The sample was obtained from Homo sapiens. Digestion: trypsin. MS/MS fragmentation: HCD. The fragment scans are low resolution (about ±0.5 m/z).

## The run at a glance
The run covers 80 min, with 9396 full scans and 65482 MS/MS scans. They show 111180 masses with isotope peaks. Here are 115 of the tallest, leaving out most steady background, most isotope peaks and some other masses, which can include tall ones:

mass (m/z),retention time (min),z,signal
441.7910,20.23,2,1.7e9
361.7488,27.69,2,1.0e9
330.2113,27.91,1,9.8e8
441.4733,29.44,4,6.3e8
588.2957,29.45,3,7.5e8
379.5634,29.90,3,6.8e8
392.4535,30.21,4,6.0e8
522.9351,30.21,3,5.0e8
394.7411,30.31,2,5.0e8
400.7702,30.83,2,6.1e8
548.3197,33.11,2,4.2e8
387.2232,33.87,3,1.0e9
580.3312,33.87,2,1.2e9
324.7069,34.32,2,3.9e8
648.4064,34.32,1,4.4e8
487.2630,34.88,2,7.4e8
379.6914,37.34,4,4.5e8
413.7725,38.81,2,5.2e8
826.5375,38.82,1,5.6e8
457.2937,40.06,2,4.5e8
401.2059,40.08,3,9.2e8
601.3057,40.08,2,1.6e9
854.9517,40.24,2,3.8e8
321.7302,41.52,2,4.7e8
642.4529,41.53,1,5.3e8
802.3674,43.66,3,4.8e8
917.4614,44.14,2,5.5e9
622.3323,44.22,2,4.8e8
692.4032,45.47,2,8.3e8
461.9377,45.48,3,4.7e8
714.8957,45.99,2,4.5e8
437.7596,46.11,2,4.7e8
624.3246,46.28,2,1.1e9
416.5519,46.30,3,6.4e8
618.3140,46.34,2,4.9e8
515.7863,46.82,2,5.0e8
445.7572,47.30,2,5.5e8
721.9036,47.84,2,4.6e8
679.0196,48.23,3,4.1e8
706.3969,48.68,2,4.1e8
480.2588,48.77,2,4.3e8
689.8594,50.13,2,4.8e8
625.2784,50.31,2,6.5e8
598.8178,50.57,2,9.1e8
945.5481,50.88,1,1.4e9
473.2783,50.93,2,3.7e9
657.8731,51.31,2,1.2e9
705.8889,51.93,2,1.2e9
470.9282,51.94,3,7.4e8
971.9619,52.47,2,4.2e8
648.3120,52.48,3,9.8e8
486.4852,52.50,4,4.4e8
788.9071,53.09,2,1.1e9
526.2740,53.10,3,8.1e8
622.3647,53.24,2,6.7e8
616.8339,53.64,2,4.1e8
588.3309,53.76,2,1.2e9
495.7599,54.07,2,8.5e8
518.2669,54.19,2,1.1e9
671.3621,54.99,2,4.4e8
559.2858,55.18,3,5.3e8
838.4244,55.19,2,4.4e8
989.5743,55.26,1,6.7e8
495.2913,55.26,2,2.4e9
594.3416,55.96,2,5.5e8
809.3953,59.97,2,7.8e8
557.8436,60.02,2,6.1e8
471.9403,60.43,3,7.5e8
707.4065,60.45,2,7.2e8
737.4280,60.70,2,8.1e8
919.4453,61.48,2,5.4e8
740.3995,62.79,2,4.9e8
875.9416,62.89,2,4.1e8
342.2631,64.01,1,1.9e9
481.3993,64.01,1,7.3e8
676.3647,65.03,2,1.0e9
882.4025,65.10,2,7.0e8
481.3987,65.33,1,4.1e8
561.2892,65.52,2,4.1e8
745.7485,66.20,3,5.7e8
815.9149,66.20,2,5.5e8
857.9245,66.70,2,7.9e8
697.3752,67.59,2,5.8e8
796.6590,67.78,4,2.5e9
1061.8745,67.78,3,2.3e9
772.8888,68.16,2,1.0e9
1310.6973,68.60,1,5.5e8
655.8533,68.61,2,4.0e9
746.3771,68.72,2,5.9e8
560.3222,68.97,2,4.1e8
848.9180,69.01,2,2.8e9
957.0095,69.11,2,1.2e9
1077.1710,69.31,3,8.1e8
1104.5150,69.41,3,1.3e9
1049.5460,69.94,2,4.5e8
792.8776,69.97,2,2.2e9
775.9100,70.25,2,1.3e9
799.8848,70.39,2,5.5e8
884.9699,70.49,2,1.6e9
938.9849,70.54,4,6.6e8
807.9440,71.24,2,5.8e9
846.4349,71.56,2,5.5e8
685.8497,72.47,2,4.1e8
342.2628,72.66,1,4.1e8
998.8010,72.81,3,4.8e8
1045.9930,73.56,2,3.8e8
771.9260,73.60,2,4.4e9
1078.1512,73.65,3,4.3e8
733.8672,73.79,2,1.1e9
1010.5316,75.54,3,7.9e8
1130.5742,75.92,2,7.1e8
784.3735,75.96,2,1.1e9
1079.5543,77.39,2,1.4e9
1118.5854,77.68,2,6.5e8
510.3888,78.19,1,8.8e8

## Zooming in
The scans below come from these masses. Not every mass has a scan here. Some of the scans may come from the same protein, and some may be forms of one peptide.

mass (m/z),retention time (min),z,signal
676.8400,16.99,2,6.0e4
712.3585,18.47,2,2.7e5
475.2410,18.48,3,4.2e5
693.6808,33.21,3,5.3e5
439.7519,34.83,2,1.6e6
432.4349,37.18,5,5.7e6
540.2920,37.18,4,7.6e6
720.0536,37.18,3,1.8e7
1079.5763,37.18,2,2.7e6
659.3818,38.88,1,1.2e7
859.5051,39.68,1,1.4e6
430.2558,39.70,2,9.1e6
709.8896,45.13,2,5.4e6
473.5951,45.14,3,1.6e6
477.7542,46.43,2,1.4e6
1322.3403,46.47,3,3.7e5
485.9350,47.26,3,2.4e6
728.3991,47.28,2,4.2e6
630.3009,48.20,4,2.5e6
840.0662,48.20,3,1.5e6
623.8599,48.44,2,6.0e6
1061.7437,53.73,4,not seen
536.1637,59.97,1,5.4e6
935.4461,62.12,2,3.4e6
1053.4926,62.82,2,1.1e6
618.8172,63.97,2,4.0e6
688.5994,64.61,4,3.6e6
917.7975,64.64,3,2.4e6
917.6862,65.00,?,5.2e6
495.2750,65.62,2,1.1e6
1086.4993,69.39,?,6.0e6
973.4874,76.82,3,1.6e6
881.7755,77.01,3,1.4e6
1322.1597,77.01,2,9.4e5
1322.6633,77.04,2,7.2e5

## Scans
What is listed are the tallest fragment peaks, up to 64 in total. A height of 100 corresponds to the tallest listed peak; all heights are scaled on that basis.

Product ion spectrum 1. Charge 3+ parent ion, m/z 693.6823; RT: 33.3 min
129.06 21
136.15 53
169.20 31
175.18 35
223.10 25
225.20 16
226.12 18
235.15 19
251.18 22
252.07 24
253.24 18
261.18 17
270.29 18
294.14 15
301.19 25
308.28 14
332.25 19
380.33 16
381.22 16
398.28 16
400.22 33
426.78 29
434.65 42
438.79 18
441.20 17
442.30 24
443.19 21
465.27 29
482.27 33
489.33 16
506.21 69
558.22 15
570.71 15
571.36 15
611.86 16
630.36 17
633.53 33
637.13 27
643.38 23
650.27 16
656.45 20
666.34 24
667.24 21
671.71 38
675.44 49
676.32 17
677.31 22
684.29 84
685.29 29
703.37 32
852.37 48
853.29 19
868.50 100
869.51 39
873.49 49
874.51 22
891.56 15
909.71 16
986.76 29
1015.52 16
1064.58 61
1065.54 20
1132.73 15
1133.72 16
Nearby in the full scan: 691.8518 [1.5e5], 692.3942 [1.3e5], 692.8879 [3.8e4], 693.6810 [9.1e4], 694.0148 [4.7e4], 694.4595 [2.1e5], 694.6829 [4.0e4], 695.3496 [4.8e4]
What each peak is: y1 +R = 175.18 | y4 +PPH = 506.21 | y5 +H = 643.38 | y7 +PQ = 868.50 | y7++ = 434.65 | y9 +PV = 1064.58 | b2 +HS = 225.20 | b5 +MTN = 571.36 | b6 +L = 684.29 | b8 +PA = 852.37 | b8++ = 426.78 | b9 +Y = 1015.52 | y2-H2O = 294.14 | b6-H2O = 666.34 | immonium Y = 136.15 | b6 iso1 = 685.29 | b8 iso1 = 853.29 | y7 iso1 = 869.51 | y9 iso1 = 1065.54
Candidate: HSMTNLPAYPVPQHPPHR (0.99)
From: Probable E3 ubiquitin-protein ligase DTX2 (DTX2, Q86UW9)

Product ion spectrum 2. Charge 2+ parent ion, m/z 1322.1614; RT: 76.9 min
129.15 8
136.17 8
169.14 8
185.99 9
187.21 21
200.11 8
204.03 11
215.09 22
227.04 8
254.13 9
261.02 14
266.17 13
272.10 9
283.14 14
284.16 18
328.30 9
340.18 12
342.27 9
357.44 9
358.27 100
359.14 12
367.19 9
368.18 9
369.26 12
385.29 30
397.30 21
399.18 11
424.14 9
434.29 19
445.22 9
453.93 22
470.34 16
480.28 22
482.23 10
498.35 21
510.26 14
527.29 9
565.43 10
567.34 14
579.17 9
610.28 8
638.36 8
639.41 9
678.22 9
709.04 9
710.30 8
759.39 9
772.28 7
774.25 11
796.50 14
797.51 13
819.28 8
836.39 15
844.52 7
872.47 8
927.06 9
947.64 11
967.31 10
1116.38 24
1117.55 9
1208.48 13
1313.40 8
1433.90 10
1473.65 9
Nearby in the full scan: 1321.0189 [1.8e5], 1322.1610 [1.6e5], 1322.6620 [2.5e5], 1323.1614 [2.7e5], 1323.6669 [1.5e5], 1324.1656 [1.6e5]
What each peak is: y2 +GK = 204.03 | y3 +G = 261.02 | y4 +P = 358.27 | y8 = 836.39 | y11 +MLQ = 1208.48 | y14 +PPA = 1473.65 | b2 +TL = 215.09 | b3 +L = 328.30 | b4 +G = 385.29 | b5 +I = 498.35 | y1-H2O = 129.15 | y2-H2O = 185.99 | y4-H2O = 340.18 | y8-NH3 = 819.28 | b4-H2O = 367.19 | b5-H2O = 480.28 | a2 = 187.21 | a5 = 470.34 | precursor-H2O++ = 1313.40 | immonium Y = 136.17 | y4 iso1 = 359.14
Candidate: TLLGIIDC(+57.02)VQGPPAMLQAYEDPGGK (0.90)
From: Inositol 1,4,5-trisphosphate-gated calcium channel ITPR3 (ITPR3, Q14573)

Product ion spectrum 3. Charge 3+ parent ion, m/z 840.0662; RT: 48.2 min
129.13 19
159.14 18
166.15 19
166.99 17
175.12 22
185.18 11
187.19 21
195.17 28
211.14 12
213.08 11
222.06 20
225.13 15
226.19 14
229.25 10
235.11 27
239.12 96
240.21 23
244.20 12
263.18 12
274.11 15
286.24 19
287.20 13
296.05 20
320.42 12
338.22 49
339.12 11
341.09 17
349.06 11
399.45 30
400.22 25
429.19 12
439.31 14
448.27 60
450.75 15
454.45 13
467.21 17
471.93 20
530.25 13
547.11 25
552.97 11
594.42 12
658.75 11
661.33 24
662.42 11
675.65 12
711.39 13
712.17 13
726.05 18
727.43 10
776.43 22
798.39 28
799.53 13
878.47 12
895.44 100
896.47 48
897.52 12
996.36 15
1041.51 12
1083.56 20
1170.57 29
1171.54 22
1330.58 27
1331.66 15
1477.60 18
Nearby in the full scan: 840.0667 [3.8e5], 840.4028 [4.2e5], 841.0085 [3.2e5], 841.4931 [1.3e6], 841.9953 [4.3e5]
What each peak is: y1 +R = 175.12 | y3 +SW = 448.27 | y4++ +V = 274.11 | y5 +N = 661.33 | y6 +H = 798.39 | y6++ = 399.45 | y7 +P = 895.44 | y8 +T = 996.36 | y9 +S = 1083.56 | y10 +S = 1170.57 | y11 +C(+57.02) = 1330.58 | y12 +F = 1477.60 | b2 +TH = 239.12 | b3 +V = 338.22 | b4 +E = 467.21 | b7++ +KDF = 429.19 | b9 +IA = 1041.51 | y4-NH3 = 530.25 | y7-NH3 = 878.47 | a2 = 211.14 | immonium W = 159.14 | y5 iso1 = 662.42 | y6 iso1 = 799.53 | y7 iso1 = 896.47 | y10 iso1 = 1171.54 | y11 iso1 = 1331.66
Candidate: THVEKDFIAFC(+57.02)SSTPHNVSWR (0.99)
From: Caspase-4 (CASP4, P49662)

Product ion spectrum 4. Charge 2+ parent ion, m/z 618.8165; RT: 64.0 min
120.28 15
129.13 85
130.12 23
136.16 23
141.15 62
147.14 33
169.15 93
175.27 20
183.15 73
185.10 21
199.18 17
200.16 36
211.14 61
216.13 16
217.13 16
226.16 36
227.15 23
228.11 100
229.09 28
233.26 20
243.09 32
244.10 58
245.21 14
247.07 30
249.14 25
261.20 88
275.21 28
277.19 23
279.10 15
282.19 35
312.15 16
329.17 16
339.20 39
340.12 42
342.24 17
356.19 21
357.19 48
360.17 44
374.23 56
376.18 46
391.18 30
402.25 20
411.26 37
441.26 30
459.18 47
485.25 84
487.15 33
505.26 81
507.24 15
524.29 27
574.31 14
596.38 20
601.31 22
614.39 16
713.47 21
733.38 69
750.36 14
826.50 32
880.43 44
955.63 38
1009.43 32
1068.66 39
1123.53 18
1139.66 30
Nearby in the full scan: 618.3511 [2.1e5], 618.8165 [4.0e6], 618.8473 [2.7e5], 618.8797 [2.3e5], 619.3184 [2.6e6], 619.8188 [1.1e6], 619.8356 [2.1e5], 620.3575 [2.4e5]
What each peak is: y1 +K = 147.14 | y2 +N = 261.20 | y6 = 750.36 | y9 +LYL = 1139.66 | b2 +PL = 211.14 | b4 +YL = 487.15 | b5 +S = 574.31 | y1-H2O = 129.13 | y2-H2O = 243.09 | a2 = 183.15 | b3-H2O or y3-H2O = 356.19 | y3 or b3 = 374.23 | immonium Y = 136.16
Candidate: PLYLSC(+57.02)ELNK (0.99)
From: Titin (TTN, Q8WZ42)

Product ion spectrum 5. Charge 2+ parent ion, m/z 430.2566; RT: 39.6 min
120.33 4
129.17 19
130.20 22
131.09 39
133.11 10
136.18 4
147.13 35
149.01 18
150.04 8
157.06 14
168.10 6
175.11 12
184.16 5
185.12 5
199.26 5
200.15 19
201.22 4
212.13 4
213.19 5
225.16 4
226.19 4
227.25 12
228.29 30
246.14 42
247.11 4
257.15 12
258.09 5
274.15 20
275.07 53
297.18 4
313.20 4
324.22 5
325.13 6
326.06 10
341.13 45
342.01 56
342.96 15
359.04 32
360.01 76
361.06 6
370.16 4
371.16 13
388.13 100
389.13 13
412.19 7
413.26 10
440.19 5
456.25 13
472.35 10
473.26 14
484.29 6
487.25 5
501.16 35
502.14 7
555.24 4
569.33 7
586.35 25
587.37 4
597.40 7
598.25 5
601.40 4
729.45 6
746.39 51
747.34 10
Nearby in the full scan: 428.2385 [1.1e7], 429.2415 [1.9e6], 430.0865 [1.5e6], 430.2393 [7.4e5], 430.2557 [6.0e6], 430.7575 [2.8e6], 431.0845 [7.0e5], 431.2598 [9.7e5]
What each peak is: y1 +K = 147.13 | y3 +LV = 359.04 | y4 +L = 472.35 | y5 +N = 586.35 | y6 +C(+57.02) = 746.39 | b2 +LC(+57.02) = 274.15 | b3 +N = 388.13 | b4 +L = 501.16 | y3-H2O = 341.13 | y5-NH3 = 569.33 | y6-NH3 = 729.45 | b3-H2O = 370.16 | b3-NH3 = 371.16 | a3 = 360.01 | a4 = 473.26 | y2 or a2 = 246.14 | b3 iso1 = 389.13 | b4 iso1 = 502.14 | y5 iso1 = 587.37 | y6 iso1 = 747.34
Candidate: LC(+57.02)NLLVK (0.99)
From: Protein C-mannosyl-transferase DPY19L1 (DPY19L1, Q2PZI1)

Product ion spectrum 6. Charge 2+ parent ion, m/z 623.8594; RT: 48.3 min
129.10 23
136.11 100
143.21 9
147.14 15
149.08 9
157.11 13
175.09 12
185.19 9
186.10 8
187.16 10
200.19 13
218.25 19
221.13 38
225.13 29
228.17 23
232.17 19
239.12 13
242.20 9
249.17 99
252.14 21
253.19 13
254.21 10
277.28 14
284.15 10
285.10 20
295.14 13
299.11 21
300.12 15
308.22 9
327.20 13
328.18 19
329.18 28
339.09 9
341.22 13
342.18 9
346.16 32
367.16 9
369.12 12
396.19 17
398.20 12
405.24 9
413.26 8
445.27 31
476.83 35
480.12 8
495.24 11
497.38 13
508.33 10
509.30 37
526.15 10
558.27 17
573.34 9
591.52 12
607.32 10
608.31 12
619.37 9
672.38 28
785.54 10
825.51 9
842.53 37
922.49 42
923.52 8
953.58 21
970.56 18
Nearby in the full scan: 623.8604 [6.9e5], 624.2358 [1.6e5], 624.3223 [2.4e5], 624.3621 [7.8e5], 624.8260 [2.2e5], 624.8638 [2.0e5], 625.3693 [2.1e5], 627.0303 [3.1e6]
What each peak is: y1 +K = 147.14 | y2 +A = 218.25 | y3 +Q = 346.16 | y4 +V = 445.27 | y6 +NL = 672.38 | y7 +I = 785.54 | y8 +G = 842.53 | y9 +Q = 970.56 | b2 +YI = 277.28 | b3 +Q = 405.24 | y1-H2O = 129.10 | y3-H2O = 328.18 | y3-NH3 = 329.18 | y8-NH3 = 825.51 | y9-NH3 = 953.58 | a2 = 249.17 | y5 or b5-NH3 = 558.27
Candidate: YIQGINLVQAK (0.99)
From: Large ribosomal subunit protein bL12m (MRPL12, P52815)

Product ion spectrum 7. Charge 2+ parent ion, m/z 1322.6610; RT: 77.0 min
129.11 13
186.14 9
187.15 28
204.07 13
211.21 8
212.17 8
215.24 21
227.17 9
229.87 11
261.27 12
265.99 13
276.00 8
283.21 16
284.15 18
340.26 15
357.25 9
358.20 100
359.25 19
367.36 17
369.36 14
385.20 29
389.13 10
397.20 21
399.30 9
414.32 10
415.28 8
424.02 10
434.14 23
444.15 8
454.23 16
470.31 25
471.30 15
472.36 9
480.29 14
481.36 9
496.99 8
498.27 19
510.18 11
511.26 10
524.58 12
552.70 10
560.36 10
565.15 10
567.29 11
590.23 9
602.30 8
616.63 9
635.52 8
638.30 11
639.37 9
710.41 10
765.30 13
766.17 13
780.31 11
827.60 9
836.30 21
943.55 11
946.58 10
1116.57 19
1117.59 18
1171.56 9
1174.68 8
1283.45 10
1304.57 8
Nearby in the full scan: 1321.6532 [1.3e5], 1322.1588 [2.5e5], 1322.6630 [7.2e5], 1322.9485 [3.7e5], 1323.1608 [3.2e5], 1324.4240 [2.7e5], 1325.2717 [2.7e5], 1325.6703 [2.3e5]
What each peak is: y2 +GK = 204.07 | y4 +PG = 358.20 | y6 +ED = 602.30 | y7 +Y = 765.30 | y8 +A = 836.30 | b2 +TL = 215.24 | b4 +LG = 385.20 | b5 +I = 498.27 | y1-H2O = 129.11 | y2-H2O = 186.14 | b5-H2O = 480.29 | a2 = 187.15 | a4 = 357.25 | a5 = 470.31 | y4 iso1 = 359.25
Candidate: TLLGIIDC(+57.02)VQGPPAMLQAYEDPGGK via the M+1 peak (0.90)
From: Inositol 1,4,5-trisphosphate-gated calcium channel ITPR3 (ITPR3, Q14573)

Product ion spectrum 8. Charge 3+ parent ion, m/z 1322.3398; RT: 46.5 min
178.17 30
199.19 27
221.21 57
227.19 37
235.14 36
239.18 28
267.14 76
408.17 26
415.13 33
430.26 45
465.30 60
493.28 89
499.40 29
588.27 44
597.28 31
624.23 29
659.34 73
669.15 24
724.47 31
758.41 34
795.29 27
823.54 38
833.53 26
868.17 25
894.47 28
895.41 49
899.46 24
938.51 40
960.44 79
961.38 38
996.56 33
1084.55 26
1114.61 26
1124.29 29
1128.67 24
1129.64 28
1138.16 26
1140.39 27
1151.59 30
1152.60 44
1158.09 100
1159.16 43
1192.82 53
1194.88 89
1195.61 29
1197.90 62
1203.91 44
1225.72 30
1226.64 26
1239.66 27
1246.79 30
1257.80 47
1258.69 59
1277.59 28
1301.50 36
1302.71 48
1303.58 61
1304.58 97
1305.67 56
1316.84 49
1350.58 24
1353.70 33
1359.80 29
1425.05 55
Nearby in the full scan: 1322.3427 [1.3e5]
What each peak is: y4 = 430.26 | y6 +SA = 588.27 | y7 +A = 659.34 | y8 +V = 758.41 | y9 +H = 895.41 | y10 +T = 996.56 | y12 +TQ = 1225.72 | y13 +Q = 1353.70 | y21++ = 1138.16 | y22++ +I = 1194.88 | y24++ +SE = 1302.71 | y26++ +ML = 1425.05 | y32+++ = 1158.09 | y33+++ +H = 1203.91 | y34+++ +E = 1246.79 | b2 +LI = 227.19 | b4 +EH = 493.28 | b11++ = 624.23 | b13++ +LS = 724.47 | b21++ = 1192.82 | a2 = 199.19 | y12 iso1 = 1226.64
Candidate: LIEHPSSSHQMLSEIRPQAIEQVQTQTHVASAPASR via the M+1 peak (0.98)
From: AT-rich interactive domain-containing protein 2 (ARID2, Q68CP9)

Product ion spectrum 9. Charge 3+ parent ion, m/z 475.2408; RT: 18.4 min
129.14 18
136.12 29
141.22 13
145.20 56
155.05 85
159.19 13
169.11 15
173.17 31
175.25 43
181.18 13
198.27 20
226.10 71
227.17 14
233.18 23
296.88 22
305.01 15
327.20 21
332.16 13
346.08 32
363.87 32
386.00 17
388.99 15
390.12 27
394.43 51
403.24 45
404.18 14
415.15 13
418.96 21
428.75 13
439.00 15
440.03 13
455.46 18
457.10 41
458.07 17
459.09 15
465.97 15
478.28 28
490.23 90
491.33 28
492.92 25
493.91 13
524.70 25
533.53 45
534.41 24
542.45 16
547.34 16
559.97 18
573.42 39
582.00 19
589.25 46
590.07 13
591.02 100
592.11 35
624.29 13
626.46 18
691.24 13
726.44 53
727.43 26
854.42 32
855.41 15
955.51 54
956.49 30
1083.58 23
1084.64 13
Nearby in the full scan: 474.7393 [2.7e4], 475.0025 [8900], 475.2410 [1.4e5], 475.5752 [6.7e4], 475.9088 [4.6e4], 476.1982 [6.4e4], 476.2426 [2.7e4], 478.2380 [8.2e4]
What each peak is: y1 +R = 175.25 | y3 +PM = 403.24 | y4 +S = 490.23 | y5 +V = 589.25 | y6 +H = 726.44 | y6++ = 363.87 | y7 +Q = 854.42 | y8 +T = 955.51 | y8++ = 478.28 | y9 +Q = 1083.58 | y9++ = 542.45 | y10++ +P = 591.02 | y10+++ = 394.43 | y11++ +A = 626.46 | b2 +AT = 173.17 | b11++ = 559.97 | y10-H2O++ = 582.00 | b3-H2O = 226.10 | a2 = 145.20 | y3 iso1 = 404.18 | y4 iso1 = 491.33 | y5 iso1 = 590.07 | y6 iso1 = 727.43 | y7 iso1 = 855.41 | y8 iso1 = 956.49 | y9 iso1 = 1084.64
Candidate: ATAPQTQHVSPMR (0.99)
From: Elongation factor 1-delta (EEF1D, P29692)

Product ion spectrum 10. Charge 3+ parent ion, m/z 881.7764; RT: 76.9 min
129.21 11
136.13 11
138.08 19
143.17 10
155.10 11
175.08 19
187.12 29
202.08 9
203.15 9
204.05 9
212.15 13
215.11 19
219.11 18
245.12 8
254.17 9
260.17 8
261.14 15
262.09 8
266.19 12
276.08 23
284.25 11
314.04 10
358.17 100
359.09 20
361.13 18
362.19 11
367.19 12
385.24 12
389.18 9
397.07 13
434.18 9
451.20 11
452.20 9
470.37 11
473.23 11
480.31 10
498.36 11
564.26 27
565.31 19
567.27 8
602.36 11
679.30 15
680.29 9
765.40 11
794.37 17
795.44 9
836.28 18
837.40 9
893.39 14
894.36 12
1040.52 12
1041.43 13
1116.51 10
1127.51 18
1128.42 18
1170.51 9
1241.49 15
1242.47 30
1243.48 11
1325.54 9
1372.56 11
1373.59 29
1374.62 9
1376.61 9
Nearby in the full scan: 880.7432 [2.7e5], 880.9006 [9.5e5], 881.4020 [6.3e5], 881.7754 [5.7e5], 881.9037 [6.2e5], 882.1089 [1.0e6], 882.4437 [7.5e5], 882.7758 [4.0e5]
Same neutral mass as scan 2, at another charge and at about the same time. The peaks in common include scan 2's b2, b4, b5, y2, y3, y4 and y8.
What each peak is: y2 +GK = 204.05 | y3 +G = 261.14 | y4 +P = 358.17 | y5 +D = 473.23 | y6 +E = 602.36 | y7 +Y = 765.40 | y8 +A = 836.28 | y13 = 1376.61 | b2 +TL = 215.11 | b4 +LG = 385.24 | b5 +I = 498.36 | b11 = 1170.51 | b4-H2O = 367.19 | b5-H2O = 480.31 | a2 or y2-NH3 = 187.12 | immonium Y = 136.13 | y4 iso1 = 359.09 | y8 iso1 = 837.40
Candidate: TLLGIIDC(+57.02)VQGPPAMLQAYEDPGGK (0.99)
From: Inositol 1,4,5-trisphosphate-gated calcium channel ITPR3 (ITPR3, Q14573)

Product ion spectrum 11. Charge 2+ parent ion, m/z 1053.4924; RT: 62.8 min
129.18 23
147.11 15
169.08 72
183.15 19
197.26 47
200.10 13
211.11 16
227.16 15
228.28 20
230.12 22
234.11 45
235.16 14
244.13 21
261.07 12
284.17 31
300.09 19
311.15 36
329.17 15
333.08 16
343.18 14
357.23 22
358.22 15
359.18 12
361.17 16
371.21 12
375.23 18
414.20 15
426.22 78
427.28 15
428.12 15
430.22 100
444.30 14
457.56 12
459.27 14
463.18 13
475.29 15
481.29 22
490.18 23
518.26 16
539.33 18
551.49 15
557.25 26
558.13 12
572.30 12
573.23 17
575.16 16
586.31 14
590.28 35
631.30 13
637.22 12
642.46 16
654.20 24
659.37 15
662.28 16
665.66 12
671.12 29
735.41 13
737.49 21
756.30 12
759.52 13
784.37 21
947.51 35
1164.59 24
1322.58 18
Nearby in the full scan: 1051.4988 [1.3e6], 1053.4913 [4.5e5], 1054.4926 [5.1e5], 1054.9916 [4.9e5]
What each peak is: y1 +K = 147.11 | y2 +S = 234.11 | y3 +V = 333.08 | y4 +P = 430.22 | y5 +C(+57.02) = 590.28 | y6 +F = 737.49 | y8 +PL = 947.51 | y10 +GC(+57.02) = 1164.59 | y12 +AS = 1322.58 | b2 +PV = 197.26 | b3 +N = 311.15 | b4 +D = 426.22 | b5 +M = 557.25 | b7 +NI = 784.37 | y1-H2O = 129.18 | y5-H2O = 572.30 | y5-NH3 = 573.23 | b5-H2O = 539.33 | b6-NH3 = 654.20 | a2 = 169.08 | a7 = 756.30 | b4 iso1 = 427.28 | b5 iso1 = 558.13
Candidate: PVNDMNIASGC(+57.02)PLFC(+57.02)PVSK (0.99)
From: TNF receptor-associated factor 2 (TRAF2, Q12933)

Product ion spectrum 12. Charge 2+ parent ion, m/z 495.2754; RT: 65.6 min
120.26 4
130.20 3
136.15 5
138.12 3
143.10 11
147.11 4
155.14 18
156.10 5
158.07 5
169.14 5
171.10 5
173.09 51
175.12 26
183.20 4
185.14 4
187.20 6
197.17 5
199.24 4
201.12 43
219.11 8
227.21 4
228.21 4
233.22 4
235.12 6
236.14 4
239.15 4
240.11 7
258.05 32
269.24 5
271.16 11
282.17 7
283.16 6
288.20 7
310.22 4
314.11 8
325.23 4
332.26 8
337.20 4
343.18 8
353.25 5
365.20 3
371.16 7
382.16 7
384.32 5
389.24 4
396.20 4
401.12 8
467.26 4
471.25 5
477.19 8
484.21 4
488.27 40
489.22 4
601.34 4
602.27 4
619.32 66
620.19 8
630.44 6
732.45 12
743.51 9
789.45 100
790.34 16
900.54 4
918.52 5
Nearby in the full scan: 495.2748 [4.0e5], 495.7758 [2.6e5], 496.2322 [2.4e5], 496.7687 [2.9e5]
What each peak is: y1 +R = 175.12 | y2 +L = 288.20 | y3 +L = 401.12 | y4 +S = 488.27 | y5 +M = 619.32 | y6 +L = 732.45 | y7 +G = 789.45 | y8 +E = 918.52 | b2 +AE = 201.12 | b3 +G = 258.05 | b4 +L = 371.16 | y1-NH3 = 158.07 | y2-NH3 = 271.16 | y3-NH3 = 384.32 | y4-NH3 = 471.25 | y5-H2O = 601.34 | y8-H2O = 900.54 | b3-H2O = 240.11 | b4-H2O = 353.25 | b5-H2O = 484.21 | a2 = 173.09 | a4 = 343.18 | y4 iso1 = 489.22 | y5 iso1 = 620.19 | y7 iso1 = 790.34
Candidate: AEGLMSLLR (0.99)
From: Cell division cycle protein 27 homolog (CDC27, P30260)

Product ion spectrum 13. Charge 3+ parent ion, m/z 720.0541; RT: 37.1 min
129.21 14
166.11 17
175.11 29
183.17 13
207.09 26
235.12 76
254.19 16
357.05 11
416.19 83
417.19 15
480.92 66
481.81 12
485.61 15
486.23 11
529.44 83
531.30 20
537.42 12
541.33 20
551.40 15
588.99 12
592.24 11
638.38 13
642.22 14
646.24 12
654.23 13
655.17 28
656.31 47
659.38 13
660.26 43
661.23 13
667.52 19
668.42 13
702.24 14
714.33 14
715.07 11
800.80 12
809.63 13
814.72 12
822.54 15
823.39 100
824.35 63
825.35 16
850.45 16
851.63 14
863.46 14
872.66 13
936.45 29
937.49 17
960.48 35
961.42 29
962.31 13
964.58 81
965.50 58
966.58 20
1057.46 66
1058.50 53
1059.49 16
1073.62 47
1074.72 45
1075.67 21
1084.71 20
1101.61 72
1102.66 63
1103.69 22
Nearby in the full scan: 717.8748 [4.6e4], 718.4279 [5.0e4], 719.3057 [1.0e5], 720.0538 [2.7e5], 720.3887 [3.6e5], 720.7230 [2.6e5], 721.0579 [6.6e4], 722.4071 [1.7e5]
What each peak is: y1 +R = 175.11 | y4 +AGL = 416.19 | y5 +D = 531.30 | y6 +E = 660.26 | y7 +Y = 823.39 | y8 +H = 960.48 | y8++ = 480.92 | y9 +P = 1057.46 | y9++ = 529.44 | y14++ = 809.63 | y15+++ +R = 592.24 | b5 = 541.33 | b6 +P = 638.38 | b8 +IV = 850.45 | b9 +N = 964.58 | b10 +H = 1101.61 | b10++ = 551.40 | b14++ = 814.72 | b17++ +DAG = 936.45 | b2-H2O = 183.17 | b3-H2O = 254.19 | b12-H2O++ = 659.38 | a8 = 822.54 | precursor-H2O+++ = 714.33 | y4 iso1 = 417.19 | y6 iso1 = 661.23 | y7 iso1 = 824.35 | b9 iso1 = 965.50 | y9 iso1 = 1058.50 | b10 iso1 = 1102.66
Candidate: LSALRPIVNHPHYEDAGLR (0.99)
From: Protein C-mannosyl-transferase DPY19L1 (DPY19L1, Q2PZI1)

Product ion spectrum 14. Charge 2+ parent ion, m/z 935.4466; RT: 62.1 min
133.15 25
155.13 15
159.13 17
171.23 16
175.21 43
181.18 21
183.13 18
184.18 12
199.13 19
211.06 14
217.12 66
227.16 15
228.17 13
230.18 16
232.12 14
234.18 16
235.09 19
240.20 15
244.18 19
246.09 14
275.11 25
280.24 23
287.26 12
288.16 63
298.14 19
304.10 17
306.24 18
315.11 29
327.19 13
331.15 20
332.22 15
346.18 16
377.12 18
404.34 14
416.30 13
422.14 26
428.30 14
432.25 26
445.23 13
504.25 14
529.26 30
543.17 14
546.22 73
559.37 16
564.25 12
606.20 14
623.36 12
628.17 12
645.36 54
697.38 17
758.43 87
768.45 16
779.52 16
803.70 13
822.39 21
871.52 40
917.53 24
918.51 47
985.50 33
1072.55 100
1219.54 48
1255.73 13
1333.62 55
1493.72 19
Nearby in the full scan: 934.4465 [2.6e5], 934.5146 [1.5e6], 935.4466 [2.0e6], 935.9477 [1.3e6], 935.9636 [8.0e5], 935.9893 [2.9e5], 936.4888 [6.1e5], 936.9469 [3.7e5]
What each peak is: y1 +R = 175.21 | y2 +E = 304.10 | y3 +Q = 432.25 | y4 +N = 546.22 | y5 +V = 645.36 | y6 +L = 758.43 | y7 +I = 871.52 | y8 +N = 985.50 | y9 +S = 1072.55 | y10 +F = 1219.54 | y11 +N = 1333.62 | y12 +C(+57.02) = 1493.72 | b2 +FS = 235.09 | b3 +A = 306.24 | b4 +A = 377.12 | y4-NH3 = 529.26 | b2-H2O = 217.12 | b3-H2O = 288.16
Candidate: FSAAC(+57.02)NFSNILVNQER (0.99)
From: Endonuclease/exonuclease/phosphatase family domain-containing protein 1 (EEPD1, Q7L9B9)

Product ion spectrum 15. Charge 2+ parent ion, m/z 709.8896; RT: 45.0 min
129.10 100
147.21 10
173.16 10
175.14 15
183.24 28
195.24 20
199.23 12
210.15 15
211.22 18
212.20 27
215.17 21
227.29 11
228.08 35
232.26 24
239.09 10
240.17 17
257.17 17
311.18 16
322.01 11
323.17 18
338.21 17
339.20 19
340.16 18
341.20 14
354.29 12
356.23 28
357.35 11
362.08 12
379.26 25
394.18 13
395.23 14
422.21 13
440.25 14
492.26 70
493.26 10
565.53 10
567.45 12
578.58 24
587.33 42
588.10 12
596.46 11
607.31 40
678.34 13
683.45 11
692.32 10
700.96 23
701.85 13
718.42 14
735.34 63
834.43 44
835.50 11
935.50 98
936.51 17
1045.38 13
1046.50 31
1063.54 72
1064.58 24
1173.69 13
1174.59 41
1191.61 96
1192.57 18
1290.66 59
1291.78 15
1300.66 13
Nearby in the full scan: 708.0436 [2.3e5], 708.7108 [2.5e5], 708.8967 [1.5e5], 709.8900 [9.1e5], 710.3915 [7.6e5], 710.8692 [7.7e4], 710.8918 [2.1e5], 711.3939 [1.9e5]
What each peak is: y1 +K = 147.21 | y8 = 935.50 | y9 +Q = 1063.54 | y10 +Q = 1191.61 | y10++ = 596.46 | y11 +V = 1290.66 | b2 +KV = 228.08 | b3 +Q = 356.23 | b6 +QSF = 718.42 | b9 +ETP = 1045.38 | y1-H2O = 129.10 | y9-NH3 = 1046.50 | y10-NH3 = 1174.59 | y10-H2O++ = 587.33 | b2-H2O = 210.15 | b2-NH3 = 211.22 | b3-H2O = 338.21 | b3-NH3 = 339.20 | precursor-H2O++ = 700.96 | y8 iso1 = 936.51 | y9 iso1 = 1064.58 | y10 iso1 = 1192.57 | y11 iso1 = 1291.78
Candidate: KVQQSFETPRAK (0.99)
From: Caspase-4 (CASP4, P49662)

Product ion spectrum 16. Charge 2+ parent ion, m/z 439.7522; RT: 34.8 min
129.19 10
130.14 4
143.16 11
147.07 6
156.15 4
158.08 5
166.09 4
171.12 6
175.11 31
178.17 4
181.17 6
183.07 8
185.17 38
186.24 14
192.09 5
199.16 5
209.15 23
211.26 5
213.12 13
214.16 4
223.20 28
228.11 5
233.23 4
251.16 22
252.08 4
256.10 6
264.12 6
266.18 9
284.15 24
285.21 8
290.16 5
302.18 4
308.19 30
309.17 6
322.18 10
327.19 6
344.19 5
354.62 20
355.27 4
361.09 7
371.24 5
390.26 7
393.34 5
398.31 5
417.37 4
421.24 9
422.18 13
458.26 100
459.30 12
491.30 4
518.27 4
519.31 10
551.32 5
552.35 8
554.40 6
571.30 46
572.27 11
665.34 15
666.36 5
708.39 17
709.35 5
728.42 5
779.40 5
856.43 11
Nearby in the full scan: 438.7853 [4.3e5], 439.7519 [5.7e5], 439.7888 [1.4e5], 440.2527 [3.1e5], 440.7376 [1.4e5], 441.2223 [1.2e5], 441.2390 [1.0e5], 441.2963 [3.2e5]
What each peak is: y1 +R = 175.11 | y2 +W = 361.09 | y3 +P = 458.26 | y4 +L = 571.30 | y5 +H = 708.39 | y5++ = 354.62 | y6 +A = 779.40 | y6++ = 390.26 | b2 +VA = 171.12 | b3 +H = 308.19 | b4 +L = 421.24 | b5 +P = 518.27 | y1-NH3 = 158.08 | y2-NH3 = 344.19 | b3-H2O = 290.16 | a2 = 143.16 | y3 iso1 = 459.30 | y4 iso1 = 572.27 | y5 iso1 = 709.35
Candidate: VAHLPWR (0.99)
From: Putative lipid scramblase CLPTM1 (CLPTM1, O96005)

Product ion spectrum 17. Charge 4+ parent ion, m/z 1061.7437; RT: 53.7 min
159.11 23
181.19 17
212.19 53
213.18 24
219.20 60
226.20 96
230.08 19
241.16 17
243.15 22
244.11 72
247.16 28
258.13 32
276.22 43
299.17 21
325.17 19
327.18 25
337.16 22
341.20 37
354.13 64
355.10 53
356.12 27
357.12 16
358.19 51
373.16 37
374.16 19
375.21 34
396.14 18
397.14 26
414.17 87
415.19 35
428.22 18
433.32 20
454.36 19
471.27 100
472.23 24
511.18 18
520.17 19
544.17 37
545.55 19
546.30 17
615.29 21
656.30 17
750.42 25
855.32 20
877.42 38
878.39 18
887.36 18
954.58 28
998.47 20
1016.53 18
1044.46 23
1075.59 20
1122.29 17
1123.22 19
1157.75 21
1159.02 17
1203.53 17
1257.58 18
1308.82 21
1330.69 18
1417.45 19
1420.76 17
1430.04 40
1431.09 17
What each peak is: y2 +PK = 244.11 | y3 +N = 358.19 | y4 +W = 544.17 | y5 +A = 615.29 | y15++ = 877.42 | y25++ = 1430.04 | b2 +VF = 247.16 | b3 +Q = 375.21 | b18++ = 1016.53 | y2-H2O = 226.20 | y3-NH3 = 341.20 | y25-H2O++ = 1420.76 | a2 = 219.20 | b11 or y22++ = 1257.58 | y11 or y23++ = 1330.69 | immonium W = 159.11
Candidate: VFQEDPNSDPQQPTFSLTAHLHQAHSQDVNC(+57.02)VAWNPK via the M+1 peak (0.70) or VFQEDPNSDPQQPTFSLTAHLHQAHSQDVN(+0.98)C(+57.02)VAWNPK (0.05)
From: Probable cytosolic iron-sulfur protein assembly protein CIAO1 (CIAO1, O76071), if the peptide is right

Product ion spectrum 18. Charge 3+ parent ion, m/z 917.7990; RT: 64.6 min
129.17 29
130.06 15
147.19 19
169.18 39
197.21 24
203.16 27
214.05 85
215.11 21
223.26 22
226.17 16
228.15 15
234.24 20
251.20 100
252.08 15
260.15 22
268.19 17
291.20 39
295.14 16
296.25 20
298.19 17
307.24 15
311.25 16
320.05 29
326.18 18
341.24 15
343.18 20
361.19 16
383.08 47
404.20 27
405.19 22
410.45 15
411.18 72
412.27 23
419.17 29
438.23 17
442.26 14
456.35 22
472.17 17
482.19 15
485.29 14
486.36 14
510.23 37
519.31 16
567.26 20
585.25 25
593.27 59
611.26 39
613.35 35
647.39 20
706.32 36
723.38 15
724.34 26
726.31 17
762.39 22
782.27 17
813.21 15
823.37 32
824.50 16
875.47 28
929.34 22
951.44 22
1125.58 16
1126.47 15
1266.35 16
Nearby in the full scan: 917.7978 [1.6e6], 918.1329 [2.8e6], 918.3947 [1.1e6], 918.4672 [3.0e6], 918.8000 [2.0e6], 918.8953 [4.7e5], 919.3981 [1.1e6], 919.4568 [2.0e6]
What each peak is: y1 +K = 147.19 | y2 +S = 234.24 | y3 +G = 291.20 | y4 +I = 404.20 | y5 +D = 519.31 | y5++ = 260.15 | y6 +K = 647.39 | y7 +D = 762.39 | y8 +I = 875.47 | y8++ = 438.23 | y10 +HL = 1125.58 | b2 +(+42.01)-AH = 251.20 | b3 +C(+57.02) = 411.18 | b4 +V = 510.23 | b5 +T = 611.26 | b6 +L = 724.34 | b7 +V = 823.37 | b8 +Q = 951.44 | b5-H2O = 593.27 | b6-H2O = 706.32 | a3 = 383.08 | a4 = 482.19 | b7 iso1 = 824.50
Candidate: (+42.01)-AHC(+57.02)VTLVQLSISC(+57.02)DHLIDKDIGSK (0.99)
From: Copine-1 (CPNE1, Q99829)

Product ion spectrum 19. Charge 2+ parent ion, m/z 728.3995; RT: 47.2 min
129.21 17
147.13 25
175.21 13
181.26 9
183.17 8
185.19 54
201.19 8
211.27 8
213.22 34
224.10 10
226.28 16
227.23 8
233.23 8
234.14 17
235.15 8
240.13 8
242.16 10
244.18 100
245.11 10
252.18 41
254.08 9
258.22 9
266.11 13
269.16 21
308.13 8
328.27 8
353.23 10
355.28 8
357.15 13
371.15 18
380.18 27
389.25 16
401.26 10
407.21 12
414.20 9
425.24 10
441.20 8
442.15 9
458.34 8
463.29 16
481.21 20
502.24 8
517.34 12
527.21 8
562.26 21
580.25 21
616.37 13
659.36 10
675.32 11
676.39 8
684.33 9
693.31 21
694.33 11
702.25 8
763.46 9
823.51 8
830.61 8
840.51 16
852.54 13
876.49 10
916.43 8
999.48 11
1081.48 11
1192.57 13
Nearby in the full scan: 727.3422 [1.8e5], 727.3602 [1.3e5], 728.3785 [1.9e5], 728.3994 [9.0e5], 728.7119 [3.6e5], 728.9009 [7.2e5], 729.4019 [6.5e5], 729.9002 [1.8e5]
What each peak is: y1 +K = 147.13 | y2 +P = 244.18 | y3 +L = 357.15 | y4 +T = 458.34 | y6 +SA = 616.37 | y7 +F = 763.46 | y8 +L = 876.49 | b3 +GGH = 252.18 | b4 +Q = 380.18 | b5 +T = 481.21 | b6 +V = 580.25 | b7 +L = 693.31 | b8 +F = 840.51 | b3-H2O = 234.14 | b5-H2O = 463.29 | b6-H2O = 562.26 | b7-H2O = 675.32 | b8-NH3 = 823.51 | b11-H2O = 1081.48 | a3 = 224.10 | b7 iso1 = 694.33
Candidate: GGHQTVLFSATLPK (0.99)
From: ATP-dependent RNA helicase DDX54 (DDX54, Q8TDD1)

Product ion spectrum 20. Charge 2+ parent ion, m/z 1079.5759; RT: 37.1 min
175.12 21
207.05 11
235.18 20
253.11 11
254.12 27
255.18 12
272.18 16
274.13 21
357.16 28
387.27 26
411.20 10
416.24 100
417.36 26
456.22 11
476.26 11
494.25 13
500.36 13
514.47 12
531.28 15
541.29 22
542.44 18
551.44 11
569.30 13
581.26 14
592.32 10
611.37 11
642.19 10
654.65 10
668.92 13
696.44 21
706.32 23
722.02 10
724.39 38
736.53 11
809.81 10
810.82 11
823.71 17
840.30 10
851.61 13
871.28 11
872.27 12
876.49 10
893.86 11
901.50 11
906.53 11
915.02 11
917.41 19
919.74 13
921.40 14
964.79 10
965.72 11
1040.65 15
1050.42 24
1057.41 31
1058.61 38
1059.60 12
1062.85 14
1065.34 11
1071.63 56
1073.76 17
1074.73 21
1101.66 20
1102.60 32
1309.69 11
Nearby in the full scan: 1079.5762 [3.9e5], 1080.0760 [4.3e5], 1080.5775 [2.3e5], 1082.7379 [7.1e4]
Same neutral mass as scan 13, in a different charge state and at about the same time. Shared peaks include that scan's b5, b10, b10++, y1, y4, y5 and y9.
What each peak is: y1 +R = 175.12 | y4 +AGL = 416.24 | y5 +D = 531.28 | y9 = 1057.41 | b3 +LSA = 272.18 | b5 +LR = 541.29 | b10 = 1101.66 | b10++ = 551.44 | b3-H2O = 254.12 | a4 = 357.16 | y4 iso1 = 417.36
Candidate: LSALRPIVNHPHYEDAGLR (0.99)
From: Protein C-mannosyl-transferase DPY19L1 (DPY19L1, Q2PZI1)

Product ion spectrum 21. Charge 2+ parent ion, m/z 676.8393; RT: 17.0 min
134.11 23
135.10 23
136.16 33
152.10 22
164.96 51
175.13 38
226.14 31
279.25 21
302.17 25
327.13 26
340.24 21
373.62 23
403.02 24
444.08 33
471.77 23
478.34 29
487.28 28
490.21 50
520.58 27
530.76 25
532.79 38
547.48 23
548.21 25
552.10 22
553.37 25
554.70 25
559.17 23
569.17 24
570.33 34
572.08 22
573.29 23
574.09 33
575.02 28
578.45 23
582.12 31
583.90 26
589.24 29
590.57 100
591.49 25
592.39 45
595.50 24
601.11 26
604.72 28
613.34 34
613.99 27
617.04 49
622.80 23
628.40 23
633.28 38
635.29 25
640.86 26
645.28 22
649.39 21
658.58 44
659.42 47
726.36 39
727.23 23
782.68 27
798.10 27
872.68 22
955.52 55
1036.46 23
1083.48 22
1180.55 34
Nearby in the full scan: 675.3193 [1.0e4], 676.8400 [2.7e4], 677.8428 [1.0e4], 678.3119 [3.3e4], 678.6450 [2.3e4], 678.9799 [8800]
Against scan 9, the neutral mass is about 71.04 Da lighter. The peaks in common include that scan's y1, y4, y5, y6, y8, y8++ and y9.
What each peak is: y1 +R = 175.13 | y4 +SPM = 490.21 | y5 +V = 589.24 | y6 +H = 726.36 | y8 +TQ = 955.52 | y8++ = 478.34 | y9 +Q = 1083.48 | y10 +P = 1180.55 | y6 iso1 = 727.23
Candidate: TAPQTQHVSPMR (0.99)
From: Elongation factor 1-delta (EEF1D, P29692)

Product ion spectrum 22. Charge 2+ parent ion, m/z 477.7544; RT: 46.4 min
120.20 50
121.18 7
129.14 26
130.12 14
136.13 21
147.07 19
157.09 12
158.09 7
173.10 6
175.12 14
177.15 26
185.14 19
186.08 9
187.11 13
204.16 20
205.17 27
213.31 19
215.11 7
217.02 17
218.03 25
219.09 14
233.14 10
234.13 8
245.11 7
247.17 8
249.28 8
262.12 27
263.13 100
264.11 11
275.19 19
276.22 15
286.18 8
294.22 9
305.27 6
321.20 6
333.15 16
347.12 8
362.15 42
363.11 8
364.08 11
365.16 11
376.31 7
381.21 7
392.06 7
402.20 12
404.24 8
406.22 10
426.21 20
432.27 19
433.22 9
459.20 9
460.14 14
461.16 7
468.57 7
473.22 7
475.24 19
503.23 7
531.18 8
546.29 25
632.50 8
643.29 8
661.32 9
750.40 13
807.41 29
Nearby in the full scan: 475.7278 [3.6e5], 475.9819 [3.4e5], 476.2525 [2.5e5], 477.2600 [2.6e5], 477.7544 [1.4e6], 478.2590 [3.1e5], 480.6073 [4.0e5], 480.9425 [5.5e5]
What each peak is: y1 +K = 147.07 | y2 +G = 204.16 | y3 +A = 275.19 | y4 +S = 362.15 | y5 +I = 475.24 | y6 +A = 546.29 | y8 +GF = 750.40 | y9 +G = 807.41 | y9++ = 404.24 | b2 +FG = 205.17 | b3 +G = 262.12 | b3-NH3 = 245.11 | a2 = 177.15 | a4 = 381.21 | y2-NH3 or b2-H2O = 187.11 | y4 iso1 = 363.11
Candidate: FGGFAISAGK (0.99)
From: ATP-dependent RNA helicase DDX42 (DDX42, Q86XP3)

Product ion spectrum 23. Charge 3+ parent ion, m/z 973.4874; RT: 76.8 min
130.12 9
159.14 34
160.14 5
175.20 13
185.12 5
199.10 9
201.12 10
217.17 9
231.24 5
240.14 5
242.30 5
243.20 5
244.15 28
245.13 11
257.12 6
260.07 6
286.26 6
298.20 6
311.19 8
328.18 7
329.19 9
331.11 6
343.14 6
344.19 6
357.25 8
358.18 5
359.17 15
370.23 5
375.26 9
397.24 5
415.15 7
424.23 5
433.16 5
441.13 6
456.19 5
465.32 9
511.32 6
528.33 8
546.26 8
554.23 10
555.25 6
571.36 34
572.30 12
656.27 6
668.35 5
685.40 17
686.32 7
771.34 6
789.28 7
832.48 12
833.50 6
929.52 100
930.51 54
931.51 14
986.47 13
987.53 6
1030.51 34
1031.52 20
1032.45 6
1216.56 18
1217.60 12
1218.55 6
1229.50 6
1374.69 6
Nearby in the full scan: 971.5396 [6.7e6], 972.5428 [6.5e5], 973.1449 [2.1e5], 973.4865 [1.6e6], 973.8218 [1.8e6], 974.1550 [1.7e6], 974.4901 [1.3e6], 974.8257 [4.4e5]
What each peak is: y1 +R = 175.20 | y3 +TV = 375.26 | y5 +PV = 571.36 | y5++ = 286.26 | y6 +N = 685.40 | y6++ = 343.14 | y7 +F = 832.48 | y8 +P = 929.52 | y8++ = 465.32 | y10 +WT = 1216.56 | y12 +GT = 1374.69 | b3 +SGV = 244.15 | b8 = 789.28 | y2-NH3 = 257.12 | y6-NH3 = 668.35 | b8-H2O = 771.34 | b19-H2O++ = 986.47 | a4 = 329.19 | b10 or y9 = 1030.51 | immonium W = 159.14 | y5 iso1 = 572.30 | y6 iso1 = 686.32 | y7 iso1 = 833.50 | y8 iso1 = 930.51 | y10 iso1 = 1217.60
Candidate: SGVISDTELQQALSN(+0.98)GTWTPFNPVTVR (0.35)
From: Programmed cell death protein 6 (PDCD6, O75340), if the peptide is right

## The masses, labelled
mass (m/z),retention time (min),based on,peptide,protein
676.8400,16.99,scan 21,TAPQTQHVSPMR,EEF1D
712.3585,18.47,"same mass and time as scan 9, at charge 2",ATAPQTQHVSPMR,EEF1D
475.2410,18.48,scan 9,ATAPQTQHVSPMR,EEF1D
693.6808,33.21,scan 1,HSMTNLPAYPVPQHPPHR,DTX2
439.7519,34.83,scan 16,VAHLPWR,CLPTM1
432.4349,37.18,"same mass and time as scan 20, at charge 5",LSALRPIVNHPHYEDAGLR,DPY19L1
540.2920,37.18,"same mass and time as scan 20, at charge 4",LSALRPIVNHPHYEDAGLR,DPY19L1
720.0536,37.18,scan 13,LSALRPIVNHPHYEDAGLR,DPY19L1
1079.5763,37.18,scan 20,LSALRPIVNHPHYEDAGLR,DPY19L1
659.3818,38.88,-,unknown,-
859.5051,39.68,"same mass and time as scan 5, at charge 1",LC(+57.02)NLLVK,DPY19L1
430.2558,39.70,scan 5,LC(+57.02)NLLVK,DPY19L1
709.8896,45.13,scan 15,KVQQSFETPRAK,CASP4
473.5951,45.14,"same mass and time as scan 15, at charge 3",KVQQSFETPRAK,CASP4
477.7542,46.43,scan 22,FGGFAISAGK,DDX42
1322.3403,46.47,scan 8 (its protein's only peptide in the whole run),LIEHPSSSHQMLSEIRPQAIEQVQTQTHVASAPASR via the M+1 peak,ARID2 (rests on one peptide)
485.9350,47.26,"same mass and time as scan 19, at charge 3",GGHQTVLFSATLPK,DDX54
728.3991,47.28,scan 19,GGHQTVLFSATLPK,DDX54
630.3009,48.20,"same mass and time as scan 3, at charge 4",THVEKDFIAFC(+57.02)SSTPHNVSWR,CASP4
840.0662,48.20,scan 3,THVEKDFIAFC(+57.02)SSTPHNVSWR,CASP4
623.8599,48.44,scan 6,YIQGINLVQAK,MRPL12
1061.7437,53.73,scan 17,VFQEDPNSDPQQPTFSLTAHLHQAHSQDVNC(+57.02)VAWNPK via the M+1 peak (uncertain),"CIAO1, if the peptide is right"
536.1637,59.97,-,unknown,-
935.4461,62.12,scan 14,FSAAC(+57.02)NFSNILVNQER,EEPD1
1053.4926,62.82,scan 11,PVNDMNIASGC(+57.02)PLFC(+57.02)PVSK,TRAF2
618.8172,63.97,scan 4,PLYLSC(+57.02)ELNK,TTN
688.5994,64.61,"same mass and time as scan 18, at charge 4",(+42.01)-AHC(+57.02)VTLVQLSISC(+57.02)DHLIDKDIGSK,CPNE1
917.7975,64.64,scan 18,(+42.01)-AHC(+57.02)VTLVQLSISC(+57.02)DHLIDKDIGSK,CPNE1
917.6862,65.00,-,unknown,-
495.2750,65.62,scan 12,AEGLMSLLR,CDC27
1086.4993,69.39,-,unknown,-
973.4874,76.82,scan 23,SGVISDTELQQALSN(+0.98)GTWTPFNPVTVR (only a guess),"PDCD6, if the peptide is right"
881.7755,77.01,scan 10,TLLGIIDC(+57.02)VQGPPAMLQAYEDPGGK,ITPR3
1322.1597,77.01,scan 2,TLLGIIDC(+57.02)VQGPPAMLQAYEDPGGK,ITPR3
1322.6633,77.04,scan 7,TLLGIIDC(+57.02)VQGPPAMLQAYEDPGGK via the M+1 peak,ITPR3

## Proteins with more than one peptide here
- Scans 3 and 15: 2 peptides of Caspase-4 (CASP4, P49662). These scans cover residues 294-314 and 345-356 of its 377 residues.
- Scans 5, 13 and 20: 2 peptides of Protein C-mannosyl-transferase DPY19L1 (DPY19L1, Q2PZI1). These scans cover residues 564-582 and 646-652 of its 675 residues.
- Scans 9 and 21: 2 peptides of Elongation factor 1-delta (EEF1D, P29692). These scans cover residues 124-136 of its 281 residues.